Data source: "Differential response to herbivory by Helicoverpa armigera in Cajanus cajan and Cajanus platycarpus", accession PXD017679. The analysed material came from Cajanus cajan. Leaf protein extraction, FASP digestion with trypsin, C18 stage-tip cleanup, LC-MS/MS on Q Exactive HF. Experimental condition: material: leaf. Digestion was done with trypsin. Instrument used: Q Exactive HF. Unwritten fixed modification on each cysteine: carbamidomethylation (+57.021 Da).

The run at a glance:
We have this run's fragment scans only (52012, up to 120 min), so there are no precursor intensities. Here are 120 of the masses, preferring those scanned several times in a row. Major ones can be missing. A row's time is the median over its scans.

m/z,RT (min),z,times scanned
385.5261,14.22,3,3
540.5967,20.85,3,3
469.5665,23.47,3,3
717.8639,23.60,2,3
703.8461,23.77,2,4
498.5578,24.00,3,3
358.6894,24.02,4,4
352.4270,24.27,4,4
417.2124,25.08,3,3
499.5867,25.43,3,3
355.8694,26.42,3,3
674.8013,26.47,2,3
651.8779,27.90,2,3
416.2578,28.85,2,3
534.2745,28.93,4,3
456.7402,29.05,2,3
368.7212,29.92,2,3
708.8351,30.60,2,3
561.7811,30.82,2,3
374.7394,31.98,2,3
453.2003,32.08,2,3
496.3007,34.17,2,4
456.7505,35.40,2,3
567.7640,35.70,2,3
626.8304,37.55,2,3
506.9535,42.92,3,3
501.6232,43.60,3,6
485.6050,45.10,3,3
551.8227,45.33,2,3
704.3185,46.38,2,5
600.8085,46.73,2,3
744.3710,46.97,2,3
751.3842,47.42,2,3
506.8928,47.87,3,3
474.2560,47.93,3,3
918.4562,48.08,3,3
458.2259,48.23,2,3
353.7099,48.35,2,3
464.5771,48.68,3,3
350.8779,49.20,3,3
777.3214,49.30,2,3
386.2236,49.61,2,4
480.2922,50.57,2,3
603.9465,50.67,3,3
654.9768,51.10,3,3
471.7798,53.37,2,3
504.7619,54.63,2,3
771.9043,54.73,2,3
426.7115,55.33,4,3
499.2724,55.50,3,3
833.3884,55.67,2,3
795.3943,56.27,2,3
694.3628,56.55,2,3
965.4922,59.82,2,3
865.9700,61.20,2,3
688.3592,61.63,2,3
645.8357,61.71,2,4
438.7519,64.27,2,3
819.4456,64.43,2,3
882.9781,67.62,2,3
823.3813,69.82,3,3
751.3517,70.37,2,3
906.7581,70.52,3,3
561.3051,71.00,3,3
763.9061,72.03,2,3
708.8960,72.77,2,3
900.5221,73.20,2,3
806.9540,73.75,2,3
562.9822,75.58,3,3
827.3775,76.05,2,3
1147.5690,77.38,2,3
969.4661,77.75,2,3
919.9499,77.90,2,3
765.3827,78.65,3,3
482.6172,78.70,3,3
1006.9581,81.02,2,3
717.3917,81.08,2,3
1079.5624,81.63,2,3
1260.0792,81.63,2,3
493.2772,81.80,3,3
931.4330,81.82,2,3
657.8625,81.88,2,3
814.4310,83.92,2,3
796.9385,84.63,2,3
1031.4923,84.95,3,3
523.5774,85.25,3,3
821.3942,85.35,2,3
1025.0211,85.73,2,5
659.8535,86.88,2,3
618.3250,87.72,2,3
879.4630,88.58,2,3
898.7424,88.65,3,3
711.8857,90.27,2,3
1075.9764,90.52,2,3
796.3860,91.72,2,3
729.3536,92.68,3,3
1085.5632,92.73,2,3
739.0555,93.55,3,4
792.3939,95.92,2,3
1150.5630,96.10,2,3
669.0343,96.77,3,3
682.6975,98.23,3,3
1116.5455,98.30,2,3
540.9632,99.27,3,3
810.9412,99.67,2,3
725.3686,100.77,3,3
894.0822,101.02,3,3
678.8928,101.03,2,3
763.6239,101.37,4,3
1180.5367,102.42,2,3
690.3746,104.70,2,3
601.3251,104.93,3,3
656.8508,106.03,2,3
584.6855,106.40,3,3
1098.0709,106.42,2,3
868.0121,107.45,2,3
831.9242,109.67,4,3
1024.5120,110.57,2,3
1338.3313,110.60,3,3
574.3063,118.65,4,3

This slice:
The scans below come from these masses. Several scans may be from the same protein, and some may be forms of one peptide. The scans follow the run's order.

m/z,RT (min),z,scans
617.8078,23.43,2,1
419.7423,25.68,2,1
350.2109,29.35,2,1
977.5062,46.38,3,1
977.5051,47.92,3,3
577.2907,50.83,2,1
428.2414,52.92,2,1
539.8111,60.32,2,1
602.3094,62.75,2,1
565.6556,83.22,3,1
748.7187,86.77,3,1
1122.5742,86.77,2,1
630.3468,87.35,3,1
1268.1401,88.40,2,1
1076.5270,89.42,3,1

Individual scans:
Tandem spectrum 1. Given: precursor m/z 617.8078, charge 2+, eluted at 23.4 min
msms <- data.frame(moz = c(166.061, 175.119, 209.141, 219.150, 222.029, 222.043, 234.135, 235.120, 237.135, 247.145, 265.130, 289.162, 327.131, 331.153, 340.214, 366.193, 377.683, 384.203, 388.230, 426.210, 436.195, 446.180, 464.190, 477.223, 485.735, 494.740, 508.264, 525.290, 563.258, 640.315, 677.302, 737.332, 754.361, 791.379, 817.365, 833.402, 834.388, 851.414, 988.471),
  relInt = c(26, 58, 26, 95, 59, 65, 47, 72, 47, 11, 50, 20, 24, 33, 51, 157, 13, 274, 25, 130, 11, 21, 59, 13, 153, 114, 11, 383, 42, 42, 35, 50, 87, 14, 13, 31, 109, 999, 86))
Plausible peptides:
#1 FVHPNDHVNR	0.99
Source protein: fumarate hydratase (KK1_006899, A0A151U4H2)
Explained peaks: 175.12 -> y1 | 209.14 -> internal VH-28 | 219.15 -> a2 | 235.12 -> internal HP | 237.14 -> internal VH | 247.15 -> b2 | 289.16 -> y2 | 327.13 -> internal PND | 366.19 -> b3-18 | 377.68 -> y6^2+ | 384.20 -> b3 | 388.23 -> y3 | 426.21 -> y7^2+ | 464.19 -> internal HPND | 485.74 -> y8-18^2+ | 494.74 -> y8^2+ | 508.26 -> y4-17 | 525.29 -> y4 | 563.26 -> internal PNDHV | 640.32 -> y5 | 677.30 -> internal PNDHVN | 737.33 -> y6-17 | 754.36 -> y6 | 833.40 -> y7-18 | 834.39 -> y7-17 | 851.41 -> y7 | 988.47 -> y8

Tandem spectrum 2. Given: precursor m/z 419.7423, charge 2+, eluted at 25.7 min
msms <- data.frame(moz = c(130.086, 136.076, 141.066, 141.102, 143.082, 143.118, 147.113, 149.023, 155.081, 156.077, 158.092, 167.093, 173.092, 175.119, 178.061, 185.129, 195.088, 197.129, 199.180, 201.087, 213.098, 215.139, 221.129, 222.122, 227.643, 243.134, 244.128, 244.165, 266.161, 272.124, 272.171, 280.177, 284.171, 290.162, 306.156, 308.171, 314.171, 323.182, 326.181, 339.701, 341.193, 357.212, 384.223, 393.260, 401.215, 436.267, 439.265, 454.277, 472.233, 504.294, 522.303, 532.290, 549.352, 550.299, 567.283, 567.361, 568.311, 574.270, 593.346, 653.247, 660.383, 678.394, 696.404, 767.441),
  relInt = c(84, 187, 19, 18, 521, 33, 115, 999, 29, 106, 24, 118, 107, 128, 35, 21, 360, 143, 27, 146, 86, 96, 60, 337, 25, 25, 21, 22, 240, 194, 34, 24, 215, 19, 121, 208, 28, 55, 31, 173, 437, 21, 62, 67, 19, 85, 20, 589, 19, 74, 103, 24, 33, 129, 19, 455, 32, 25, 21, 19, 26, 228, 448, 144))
Plausible peptides:
#1 AAEILGHK	0.99
Source protein: fumarate hydratase (KK1_006899, A0A151U4H2)
Explained peaks: 130.09 -> y1-17 | 143.08 -> b2 | 147.11 -> y1 | 167.09 -> internal GH-28 | 173.09 -> internal AE-28 | 195.09 -> internal GH | 201.09 -> internal AE | 215.14 -> internal EI-28 | 227.64 -> y4^2+ | 243.13 -> internal EI | 244.13 -> a3 | 266.16 -> y2-18 | 272.12 -> b3 | 284.17 -> y2 | 308.17 -> internal LGH | 314.17 -> internal AEI | 323.18 -> y3-18 | 339.70 -> y6-18^2+ | 341.19 -> y3 | 384.22 -> y7^2+ | 436.27 -> y4-18 | 454.28 -> y4 | 567.36 -> y5 | 678.39 -> y6-18 | 696.40 -> y6 | 767.44 -> y7

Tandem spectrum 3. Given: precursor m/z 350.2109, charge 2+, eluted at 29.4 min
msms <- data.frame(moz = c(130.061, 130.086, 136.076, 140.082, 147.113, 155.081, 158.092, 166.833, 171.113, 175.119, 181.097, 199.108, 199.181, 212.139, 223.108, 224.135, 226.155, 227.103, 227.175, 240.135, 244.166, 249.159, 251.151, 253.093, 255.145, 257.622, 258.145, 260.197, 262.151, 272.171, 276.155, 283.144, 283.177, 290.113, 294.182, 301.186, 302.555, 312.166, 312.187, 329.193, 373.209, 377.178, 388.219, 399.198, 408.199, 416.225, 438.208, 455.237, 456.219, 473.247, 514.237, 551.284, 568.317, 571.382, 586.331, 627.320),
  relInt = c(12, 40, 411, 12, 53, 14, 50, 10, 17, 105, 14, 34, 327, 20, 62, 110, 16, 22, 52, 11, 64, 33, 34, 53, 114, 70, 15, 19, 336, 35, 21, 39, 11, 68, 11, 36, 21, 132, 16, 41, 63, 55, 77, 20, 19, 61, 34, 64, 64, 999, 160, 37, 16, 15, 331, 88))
Plausible peptides:
#1 LLGSGPR	0.99
Source protein: fumarate hydratase (KK1_006899, A0A151U4H2)
Explained peaks: 155.08 -> internal GP | 158.09 -> y1-17 | 171.11 -> internal LG | 175.12 -> y1 | 199.18 -> a2 | 227.18 -> b2 | 240.14 -> internal LGS-18 | 255.15 -> y2-17 | 258.15 -> internal LGS | 272.17 -> y2 | 312.17 -> y3-17 | 329.19 -> y3 | 399.20 -> y4-17 | 416.23 -> y4 | 455.24 -> y5-18 | 456.22 -> y5-17 | 473.25 -> y5 | 568.32 -> y6-18 | 586.33 -> y6

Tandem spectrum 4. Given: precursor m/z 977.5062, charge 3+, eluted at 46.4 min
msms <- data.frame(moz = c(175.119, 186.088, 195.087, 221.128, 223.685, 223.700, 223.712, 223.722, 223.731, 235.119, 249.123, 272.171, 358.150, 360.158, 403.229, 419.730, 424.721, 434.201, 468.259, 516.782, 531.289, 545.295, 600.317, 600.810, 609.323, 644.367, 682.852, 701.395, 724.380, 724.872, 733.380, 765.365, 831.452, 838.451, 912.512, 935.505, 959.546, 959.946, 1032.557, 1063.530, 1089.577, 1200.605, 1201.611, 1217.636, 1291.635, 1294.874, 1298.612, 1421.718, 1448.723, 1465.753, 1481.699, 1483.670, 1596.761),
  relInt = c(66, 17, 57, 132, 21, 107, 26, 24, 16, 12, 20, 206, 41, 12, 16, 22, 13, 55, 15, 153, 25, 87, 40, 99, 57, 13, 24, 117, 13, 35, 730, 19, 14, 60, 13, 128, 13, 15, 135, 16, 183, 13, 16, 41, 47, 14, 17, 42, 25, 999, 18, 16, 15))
Plausible peptides:
#1 AIQEWPIPTNVSEVRSFHGLPSFYR	0.30
Source protein: Retrovirus-related Pol polyprotein from transposon 17.6 (KK1_044061, A0A151QXC7), if the peptide is right
Explained peaks: 175.12 -> y1 | 195.09 -> internal HG | 724.38 -> y12-18^2+ | 724.87 -> y12-17^2+ | 733.38 -> y12^2+ | 838.45 -> b7 | 935.51 -> b8 | 1421.72 -> y24-17^2+ | 1448.72 -> b13-17 | 1465.75 -> b13

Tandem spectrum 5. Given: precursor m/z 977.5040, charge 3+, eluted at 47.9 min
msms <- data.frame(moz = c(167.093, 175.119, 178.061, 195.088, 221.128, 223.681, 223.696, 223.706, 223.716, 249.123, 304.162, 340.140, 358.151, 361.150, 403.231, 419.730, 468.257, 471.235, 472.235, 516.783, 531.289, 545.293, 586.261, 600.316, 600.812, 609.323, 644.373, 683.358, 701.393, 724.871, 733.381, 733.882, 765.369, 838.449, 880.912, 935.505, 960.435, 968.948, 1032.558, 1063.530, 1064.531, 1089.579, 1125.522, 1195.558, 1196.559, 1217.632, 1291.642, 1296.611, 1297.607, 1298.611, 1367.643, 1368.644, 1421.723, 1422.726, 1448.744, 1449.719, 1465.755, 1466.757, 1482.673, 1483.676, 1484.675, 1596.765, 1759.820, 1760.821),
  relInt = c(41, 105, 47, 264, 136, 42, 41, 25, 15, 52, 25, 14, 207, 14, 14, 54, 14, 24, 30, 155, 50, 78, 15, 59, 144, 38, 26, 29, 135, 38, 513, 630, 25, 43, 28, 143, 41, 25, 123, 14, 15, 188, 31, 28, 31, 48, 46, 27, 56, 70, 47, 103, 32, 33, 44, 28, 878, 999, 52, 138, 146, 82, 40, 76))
Plausible peptides:
#1 AIQEWPIPTNVSEVRSFHGLPSFYR	0.60
Source protein: Retrovirus-related Pol polyprotein from transposon 17.6 (KK1_044061, A0A151QXC7), if the peptide is right
Explained peaks: 175.12 -> y1 | 724.87 -> y12-17^2+ | 733.38 -> y12^2+ | 733.88 -> y12^2+ M+1 | 838.45 -> b7 | 935.51 -> b8 | 1421.72 -> y24-17^2+ | 1448.74 -> y12-17 | 1465.76 -> b13 | 1466.76 -> b13 M+1

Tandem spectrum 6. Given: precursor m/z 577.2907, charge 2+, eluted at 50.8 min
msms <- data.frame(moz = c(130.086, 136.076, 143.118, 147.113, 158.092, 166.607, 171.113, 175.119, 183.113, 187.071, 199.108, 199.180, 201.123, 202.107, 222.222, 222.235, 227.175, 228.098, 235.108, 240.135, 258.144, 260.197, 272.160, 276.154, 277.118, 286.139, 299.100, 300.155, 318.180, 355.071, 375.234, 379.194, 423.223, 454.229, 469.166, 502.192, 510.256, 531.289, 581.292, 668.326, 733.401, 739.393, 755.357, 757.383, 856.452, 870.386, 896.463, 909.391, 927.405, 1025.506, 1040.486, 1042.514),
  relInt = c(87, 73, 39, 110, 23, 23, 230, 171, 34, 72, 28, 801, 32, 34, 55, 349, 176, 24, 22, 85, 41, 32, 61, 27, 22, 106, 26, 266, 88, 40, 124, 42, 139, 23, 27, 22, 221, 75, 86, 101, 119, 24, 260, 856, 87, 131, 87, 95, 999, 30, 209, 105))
Plausible peptides:
#1 LLGDSSASFEK	0.99
Source protein: fumarate hydratase (KK1_006899, A0A151U4H2)
Explained peaks: 130.09 -> y1-17 | 143.12 -> internal LG-28 | 147.11 -> y1 | 171.11 -> internal LG | 199.18 -> a2 | 227.18 -> b2 | 235.11 -> internal SF | 258.14 -> y2-18 | 276.15 -> y2 | 277.12 -> internal FE | 286.14 -> internal LGD | 423.22 -> y3 | 510.26 -> y4 | 581.29 -> y5 | 668.33 -> y6 | 755.36 -> y7 | 870.39 -> y8 | 909.39 -> y9-18 | 927.41 -> y9 | 1040.49 -> y10

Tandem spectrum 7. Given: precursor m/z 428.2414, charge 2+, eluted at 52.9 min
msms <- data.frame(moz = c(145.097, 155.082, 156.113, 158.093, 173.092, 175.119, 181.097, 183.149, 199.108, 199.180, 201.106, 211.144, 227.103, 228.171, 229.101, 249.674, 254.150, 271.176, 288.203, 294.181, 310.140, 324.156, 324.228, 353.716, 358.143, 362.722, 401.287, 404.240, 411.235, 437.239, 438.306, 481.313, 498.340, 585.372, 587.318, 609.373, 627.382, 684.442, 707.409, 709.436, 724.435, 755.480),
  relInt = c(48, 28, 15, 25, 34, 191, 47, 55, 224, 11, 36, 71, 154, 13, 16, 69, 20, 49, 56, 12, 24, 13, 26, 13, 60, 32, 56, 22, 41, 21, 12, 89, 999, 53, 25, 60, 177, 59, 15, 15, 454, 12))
Plausible peptides:
#1 MPEPIIR	0.99
Source protein: fumarate hydratase (KK1_006899, A0A151U4H2)
Explained peaks: 158.09 -> y1-17 | 175.12 -> y1 | 183.15 -> internal PI-28 | 199.11 -> internal PE-28 | 201.11 -> a2 | 211.14 -> internal PI | 227.10 -> internal PE | 229.10 -> b2 | 249.67 -> y4^2+ | 271.18 -> y2-17 | 288.20 -> y2 | 324.16 -> internal PEP | 324.23 -> internal PII | 353.72 -> y6-18^2+ | 358.14 -> b3 | 362.72 -> y6^2+ | 401.29 -> y3 | 437.24 -> internal PEPI | 481.31 -> y4-17 | 498.34 -> y4 | 609.37 -> y5-18 | 627.38 -> y5 | 707.41 -> y6-17 | 724.44 -> y6

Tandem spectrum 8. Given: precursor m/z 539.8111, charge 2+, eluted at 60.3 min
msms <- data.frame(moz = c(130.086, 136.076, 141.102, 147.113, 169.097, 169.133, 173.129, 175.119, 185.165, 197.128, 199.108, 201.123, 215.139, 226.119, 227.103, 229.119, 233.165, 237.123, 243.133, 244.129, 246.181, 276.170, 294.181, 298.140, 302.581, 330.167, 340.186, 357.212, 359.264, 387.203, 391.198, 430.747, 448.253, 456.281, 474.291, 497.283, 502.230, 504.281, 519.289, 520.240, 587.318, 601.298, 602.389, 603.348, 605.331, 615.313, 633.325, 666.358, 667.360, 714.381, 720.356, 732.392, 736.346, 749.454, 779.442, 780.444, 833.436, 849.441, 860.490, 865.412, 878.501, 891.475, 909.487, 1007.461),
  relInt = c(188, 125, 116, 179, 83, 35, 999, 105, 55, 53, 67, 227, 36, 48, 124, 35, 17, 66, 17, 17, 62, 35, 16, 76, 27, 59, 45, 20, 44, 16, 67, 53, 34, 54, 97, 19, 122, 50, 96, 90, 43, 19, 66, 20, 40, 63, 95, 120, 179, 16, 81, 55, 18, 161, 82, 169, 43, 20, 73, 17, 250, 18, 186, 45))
Plausible peptides:
#1 SIEFKDIVK	0.99
Source protein: fumarate hydratase (KK1_006899, A0A151U4H2)
Explained peaks: 130.09 -> y1-17 | 147.11 -> y1 | 173.13 -> a2 | 201.12 -> b2 | 215.14 -> internal IE-28 | 229.12 -> internal DI | 243.13 -> internal IE | 244.13 -> internal KD | 246.18 -> y2 | 276.17 -> internal FK | 330.17 -> b3 | 357.21 -> internal KDI | 359.26 -> y3 | 391.20 -> internal FKD | 430.75 -> y7-18^2+ | 456.28 -> y4-18 | 474.29 -> y4 | 504.28 -> internal FKDI | 520.24 -> internal EFKD | 587.32 -> b5-18 | 602.39 -> y5 | 605.33 -> b5 | 720.36 -> b6 | 749.45 -> y6 | 833.44 -> b7 | 860.49 -> y7-18 | 878.50 -> y7

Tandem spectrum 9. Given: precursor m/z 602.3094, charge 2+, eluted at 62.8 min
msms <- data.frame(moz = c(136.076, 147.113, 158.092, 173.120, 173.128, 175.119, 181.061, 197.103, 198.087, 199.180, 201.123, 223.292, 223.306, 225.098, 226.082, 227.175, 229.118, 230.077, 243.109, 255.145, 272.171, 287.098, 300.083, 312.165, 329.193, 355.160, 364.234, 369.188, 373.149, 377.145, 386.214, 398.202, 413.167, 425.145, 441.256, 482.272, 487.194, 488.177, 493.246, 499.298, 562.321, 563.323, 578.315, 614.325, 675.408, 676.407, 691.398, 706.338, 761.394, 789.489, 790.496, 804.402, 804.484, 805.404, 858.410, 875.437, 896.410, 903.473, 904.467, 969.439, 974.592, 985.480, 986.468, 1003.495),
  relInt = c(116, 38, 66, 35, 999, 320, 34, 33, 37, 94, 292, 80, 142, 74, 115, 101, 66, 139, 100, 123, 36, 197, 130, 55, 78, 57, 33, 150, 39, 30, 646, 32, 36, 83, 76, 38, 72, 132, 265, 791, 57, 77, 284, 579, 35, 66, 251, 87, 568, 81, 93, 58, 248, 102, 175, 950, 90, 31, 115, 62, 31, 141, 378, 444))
Plausible peptides:
#1 SLQNFDIGGPR	0.99
Source protein: fumarate hydratase (KK1_006899, A0A151U4H2)
Explained peaks: 158.09 -> y1-17 | 173.13 -> a2 | 175.12 -> y1 | 201.12 -> b2 | 229.12 -> internal DI | 243.11 -> internal QN | 255.15 -> y2-17 | 272.17 -> y2 | 312.17 -> y3-17 | 329.19 -> y3 | 369.19 -> y4-17 | 377.15 -> internal NFD | 386.21 -> y4 | 482.27 -> y5-17 | 493.25 -> y9-18^2+ | 499.30 -> y5 | 614.33 -> y6 | 761.39 -> y7 | 985.48 -> y9-18 | 986.47 -> y9-17 | 1003.50 -> y9

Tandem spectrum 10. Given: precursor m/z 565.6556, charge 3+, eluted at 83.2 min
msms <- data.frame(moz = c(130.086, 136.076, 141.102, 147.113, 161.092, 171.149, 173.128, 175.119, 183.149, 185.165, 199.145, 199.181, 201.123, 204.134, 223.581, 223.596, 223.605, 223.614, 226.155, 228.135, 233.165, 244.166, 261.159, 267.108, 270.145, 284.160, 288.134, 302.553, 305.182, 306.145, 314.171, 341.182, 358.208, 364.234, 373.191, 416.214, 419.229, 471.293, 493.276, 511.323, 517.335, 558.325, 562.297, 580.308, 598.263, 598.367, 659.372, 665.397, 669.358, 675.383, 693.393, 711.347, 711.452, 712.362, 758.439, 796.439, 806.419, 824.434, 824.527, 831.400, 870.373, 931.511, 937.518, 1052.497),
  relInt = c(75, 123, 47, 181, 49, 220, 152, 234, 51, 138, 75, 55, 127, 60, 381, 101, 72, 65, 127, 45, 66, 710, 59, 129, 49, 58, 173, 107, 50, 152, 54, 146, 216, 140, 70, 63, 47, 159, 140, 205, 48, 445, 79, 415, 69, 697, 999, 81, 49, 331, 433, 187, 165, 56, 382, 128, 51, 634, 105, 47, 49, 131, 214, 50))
Plausible peptides:
#1 LLHESLMLVTSLNPK	0.99
Source protein: fumarate hydratase (KK1_006899, A0A151U4H2)
Explained peaks: 130.09 -> y1-17 | 147.11 -> y1 | 173.13 -> internal SL-28 | 199.18 -> a2 | 201.12 -> internal SL | 226.16 -> y2-18 | 228.14 -> internal LN | 244.17 -> y2 | 267.11 -> internal HE | 341.18 -> y3-17 | 358.21 -> y3 | 364.23 -> b3 | 416.21 -> internal TSLN | 471.29 -> y4 | 493.28 -> b4 | 558.33 -> y5 | 562.30 -> b5-18 | 580.31 -> b5 | 659.37 -> y6 | 665.40 -> a6 | 675.38 -> b6-18 | 693.39 -> b6 | 758.44 -> y7 | 796.44 -> a7 | 806.42 -> b7-18 | 824.43 -> b7 | 937.52 -> b8

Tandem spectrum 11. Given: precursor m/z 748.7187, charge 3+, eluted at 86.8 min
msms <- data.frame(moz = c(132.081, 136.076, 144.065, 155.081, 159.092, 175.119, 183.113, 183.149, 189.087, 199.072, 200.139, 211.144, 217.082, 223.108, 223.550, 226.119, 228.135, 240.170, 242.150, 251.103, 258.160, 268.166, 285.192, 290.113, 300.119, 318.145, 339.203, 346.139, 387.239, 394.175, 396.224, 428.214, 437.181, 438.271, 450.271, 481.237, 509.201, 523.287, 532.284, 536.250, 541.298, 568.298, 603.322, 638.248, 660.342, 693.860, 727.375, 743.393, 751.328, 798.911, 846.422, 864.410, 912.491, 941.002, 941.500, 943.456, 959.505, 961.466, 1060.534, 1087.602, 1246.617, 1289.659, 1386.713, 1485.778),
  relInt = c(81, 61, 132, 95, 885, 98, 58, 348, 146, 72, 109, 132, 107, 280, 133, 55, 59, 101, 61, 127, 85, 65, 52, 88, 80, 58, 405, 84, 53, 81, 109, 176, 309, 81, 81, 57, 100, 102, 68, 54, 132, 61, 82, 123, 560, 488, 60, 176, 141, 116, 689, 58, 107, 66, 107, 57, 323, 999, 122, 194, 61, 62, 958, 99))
Plausible peptides:
#1 DTFGPIQVPSDKLWGAQTQR	0.99
Source protein: fumarate hydratase (KK1_006899, A0A151U4H2)
Explained peaks: 155.08 -> internal GP | 159.09 -> imm(W) | 175.12 -> y1 | 183.15 -> internal PI-28 | 189.09 -> a2 | 199.07 -> b2-18 | 200.14 -> internal QV-28 | 211.14 -> internal PI | 217.08 -> b2 | 228.14 -> internal QV | 242.15 -> internal IQ | 268.17 -> internal GPI | 300.12 -> internal PSD | 339.20 -> internal PIQ | 346.14 -> b3-18 | 396.22 -> internal GPIQ | 428.21 -> internal PSDK | 438.27 -> internal PIQV | 532.28 -> y4 | 541.30 -> internal PSDKL | 603.32 -> y5 | 660.34 -> y6 | 693.86 -> y12^2+ | 727.38 -> internal PSDKLW | 743.39 -> y13^2+ | 798.91 -> y14-17^2+ | 846.42 -> y7 | 912.49 -> y16^2+ | 941.00 -> y17^2+ | 941.50 -> y8-18 | 959.51 -> y8 | 1087.60 -> y9 | 1289.66 -> y11 | 1386.71 -> y12 | 1485.78 -> y13

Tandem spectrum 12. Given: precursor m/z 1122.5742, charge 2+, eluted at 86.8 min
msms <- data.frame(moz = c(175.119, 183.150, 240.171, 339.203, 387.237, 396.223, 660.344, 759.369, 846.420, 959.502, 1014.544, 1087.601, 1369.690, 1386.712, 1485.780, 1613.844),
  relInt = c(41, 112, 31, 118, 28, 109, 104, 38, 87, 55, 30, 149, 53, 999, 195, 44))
The same neutral mass as scan 11, in a different charge state and at about the same time. Shared peaks include scan 11's y1, y6, y7, y8, y9, y12 and y13.
Plausible peptides:
#1 DTFGPIQVPSDKLWGAQTQR	0.90
Source protein: fumarate hydratase (KK1_006899, A0A151U4H2)
Explained peaks: 175.12 -> y1 | 339.20 -> internal PIQ | 396.22 -> internal GPIQ | 660.34 -> y6 | 759.37 -> b7 | 846.42 -> y7 | 959.50 -> y8 | 1014.54 -> y18^2+ | 1087.60 -> y9 | 1369.69 -> y12-17 | 1386.71 -> y12 | 1485.78 -> y13 | 1613.84 -> y14

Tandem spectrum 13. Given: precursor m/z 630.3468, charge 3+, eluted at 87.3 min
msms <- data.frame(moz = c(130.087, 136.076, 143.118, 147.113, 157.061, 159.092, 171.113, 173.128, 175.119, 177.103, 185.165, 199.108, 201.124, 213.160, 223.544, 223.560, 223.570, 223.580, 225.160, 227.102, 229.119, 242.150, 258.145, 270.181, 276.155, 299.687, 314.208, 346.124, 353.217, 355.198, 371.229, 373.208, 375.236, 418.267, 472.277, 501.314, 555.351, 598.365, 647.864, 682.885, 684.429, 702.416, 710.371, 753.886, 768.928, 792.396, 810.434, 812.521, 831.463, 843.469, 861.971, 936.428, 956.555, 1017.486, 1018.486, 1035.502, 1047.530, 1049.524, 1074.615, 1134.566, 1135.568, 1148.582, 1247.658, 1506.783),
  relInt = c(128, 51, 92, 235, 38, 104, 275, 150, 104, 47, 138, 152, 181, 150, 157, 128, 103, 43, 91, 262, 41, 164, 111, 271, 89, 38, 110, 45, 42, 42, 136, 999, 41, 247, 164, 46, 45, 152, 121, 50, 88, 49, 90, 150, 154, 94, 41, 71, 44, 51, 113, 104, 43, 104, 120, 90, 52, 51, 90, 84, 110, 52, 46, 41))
Plausible peptides:
#1 LGVLSSEEFDKLVVPEK	0.99
Source protein: fumarate hydratase (KK1_006899, A0A151U4H2)
Explained peaks: 130.09 -> y1-17 | 143.12 -> a2 | 147.11 -> y1 | 171.11 -> b2 | 258.15 -> y2-18 | 270.18 -> b3 | 276.16 -> y2 | 346.12 -> internal SEE | 355.20 -> y3-18 | 373.21 -> y3 | 472.28 -> y4 | 684.43 -> y6 | 710.37 -> y12^2+ | 753.89 -> y13^2+ | 810.43 -> y14^2+ | 812.52 -> y7 | 1074.62 -> y9

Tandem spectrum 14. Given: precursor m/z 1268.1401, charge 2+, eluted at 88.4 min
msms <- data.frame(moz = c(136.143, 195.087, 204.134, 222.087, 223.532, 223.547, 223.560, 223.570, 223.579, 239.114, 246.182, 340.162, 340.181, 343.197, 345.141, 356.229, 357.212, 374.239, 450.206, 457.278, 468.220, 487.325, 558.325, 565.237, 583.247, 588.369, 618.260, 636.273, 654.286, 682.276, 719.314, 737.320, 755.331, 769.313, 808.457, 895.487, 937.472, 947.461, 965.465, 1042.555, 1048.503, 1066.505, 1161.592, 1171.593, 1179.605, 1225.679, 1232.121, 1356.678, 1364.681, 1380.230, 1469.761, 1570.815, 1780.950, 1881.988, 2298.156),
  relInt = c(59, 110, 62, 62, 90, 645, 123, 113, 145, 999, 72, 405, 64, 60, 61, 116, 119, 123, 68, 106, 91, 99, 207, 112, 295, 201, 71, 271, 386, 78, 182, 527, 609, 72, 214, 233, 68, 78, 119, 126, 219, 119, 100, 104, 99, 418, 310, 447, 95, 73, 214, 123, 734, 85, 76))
Plausible peptides:
#1 THTQDATPLTLGQEFSGYTIQVK	0.99
Source protein: fumarate hydratase (KK1_006899, A0A151U4H2)
Explained peaks: 239.11 -> b2 | 246.18 -> y2 | 340.16 -> b3 | 343.20 -> internal TIQ | 345.14 -> internal TQD | 356.23 -> y3-18 | 357.21 -> y3-17 | 374.24 -> y3 | 450.21 -> b4-18 | 468.22 -> b4 | 487.33 -> y4 | 565.24 -> b5-18 | 583.25 -> b5 | 588.37 -> y5 | 636.27 -> b6-18 | 654.29 -> b6 | 737.32 -> b7-18 | 755.33 -> b7 | 808.46 -> y7 | 895.49 -> y8 | 937.47 -> a9 | 947.46 -> b9-18 | 965.47 -> b9 | 1042.56 -> y9 | 1048.50 -> b10-18 | 1066.51 -> b10 | 1161.59 -> b11-18 | 1171.59 -> y10 | 1179.61 -> b11 | 1356.68 -> y12 | 1364.68 -> b13 | 1469.76 -> y13 | 1570.82 -> y14 | 1780.95 -> y16 | 1881.99 -> y17

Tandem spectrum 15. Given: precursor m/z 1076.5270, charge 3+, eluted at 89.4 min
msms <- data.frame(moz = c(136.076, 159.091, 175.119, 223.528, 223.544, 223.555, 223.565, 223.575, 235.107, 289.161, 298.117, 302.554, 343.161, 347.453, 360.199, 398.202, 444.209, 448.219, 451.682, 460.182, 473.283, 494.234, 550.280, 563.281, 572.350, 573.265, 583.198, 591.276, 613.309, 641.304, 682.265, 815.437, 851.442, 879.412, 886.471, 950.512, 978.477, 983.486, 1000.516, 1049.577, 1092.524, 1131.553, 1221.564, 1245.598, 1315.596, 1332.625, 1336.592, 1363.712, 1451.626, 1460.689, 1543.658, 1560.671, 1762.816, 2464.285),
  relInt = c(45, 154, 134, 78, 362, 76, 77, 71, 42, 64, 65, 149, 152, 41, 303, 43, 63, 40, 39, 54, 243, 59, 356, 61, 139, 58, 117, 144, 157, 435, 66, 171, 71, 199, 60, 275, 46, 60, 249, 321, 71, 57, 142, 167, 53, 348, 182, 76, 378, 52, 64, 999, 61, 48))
Plausible peptides:
#1 LNEHFPLVVWQTGSGTQSNMNANEVIANR via the M+1 peak	0.99
Source protein: fumarate hydratase (KK1_006899, A0A151U4H2)
Explained peaks: 159.09 -> imm(W) | 175.12 -> y1 | 289.16 -> y2 | 343.16 -> internal NEV | 360.20 -> y3 | 473.28 -> y4 | 494.23 -> b4 | 572.35 -> y5 | 613.31 -> a5 | 641.30 -> b5 | 815.44 -> y7 | 851.44 -> b7 | 886.47 -> y8 | 950.51 -> b8 | 983.49 -> y9-17 | 1000.52 -> y9 | 1049.58 -> b9 | 1131.55 -> y10 | 1245.60 -> y11 | 1315.60 -> y12-17 | 1332.63 -> y12 | 1363.71 -> b11 | 1460.69 -> y13 | 1762.82 -> y17

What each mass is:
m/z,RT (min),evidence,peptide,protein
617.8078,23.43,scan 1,FVHPNDHVNR,fumarate hydratase (A0A151U4H2)
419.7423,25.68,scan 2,AAEILGHK,fumarate hydratase (A0A151U4H2)
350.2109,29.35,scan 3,LLGSGPR,fumarate hydratase (A0A151U4H2)
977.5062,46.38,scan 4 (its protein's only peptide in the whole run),AIQEWPIPTNVSEVRSFHGLPSFYR (only a guess),"Retrovirus-related Pol polyprotein from transposon 17.6 (A0A151QXC7), if the peptide is right (rests on one peptide)"
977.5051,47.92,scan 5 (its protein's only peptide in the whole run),AIQEWPIPTNVSEVRSFHGLPSFYR (uncertain),"Retrovirus-related Pol polyprotein from transposon 17.6 (A0A151QXC7), if the peptide is right (rests on one peptide)"
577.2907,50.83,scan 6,LLGDSSASFEK,fumarate hydratase (A0A151U4H2)
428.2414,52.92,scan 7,MPEPIIR,fumarate hydratase (A0A151U4H2)
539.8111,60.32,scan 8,SIEFKDIVK,fumarate hydratase (A0A151U4H2)
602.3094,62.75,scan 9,SLQNFDIGGPR,fumarate hydratase (A0A151U4H2)
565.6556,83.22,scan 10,LLHESLMLVTSLNPK,fumarate hydratase (A0A151U4H2)
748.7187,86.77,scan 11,DTFGPIQVPSDKLWGAQTQR,fumarate hydratase (A0A151U4H2)
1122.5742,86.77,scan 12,DTFGPIQVPSDKLWGAQTQR,fumarate hydratase (A0A151U4H2)
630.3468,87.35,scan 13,LGVLSSEEFDKLVVPEK,fumarate hydratase (A0A151U4H2)
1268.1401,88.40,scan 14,THTQDATPLTLGQEFSGYTIQVK,fumarate hydratase (A0A151U4H2)
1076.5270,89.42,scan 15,LNEHFPLVVWQTGSGTQSNMNANEVIANR via the M+1 peak,fumarate hydratase (A0A151U4H2)

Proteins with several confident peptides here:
- Scans 1, 2, 3, 6, 7, 8, 9, 10, 11, 12, 13, 14 and 15: 12 peptides of fumarate hydratase (KK1_006899, A0A151U4H2). These scans cover residues 40-70, 73-79, 117-153, 158-167, 206-214, 218-240, 328-334, 406-416, 432-446 and 473-489 of its 495 residues.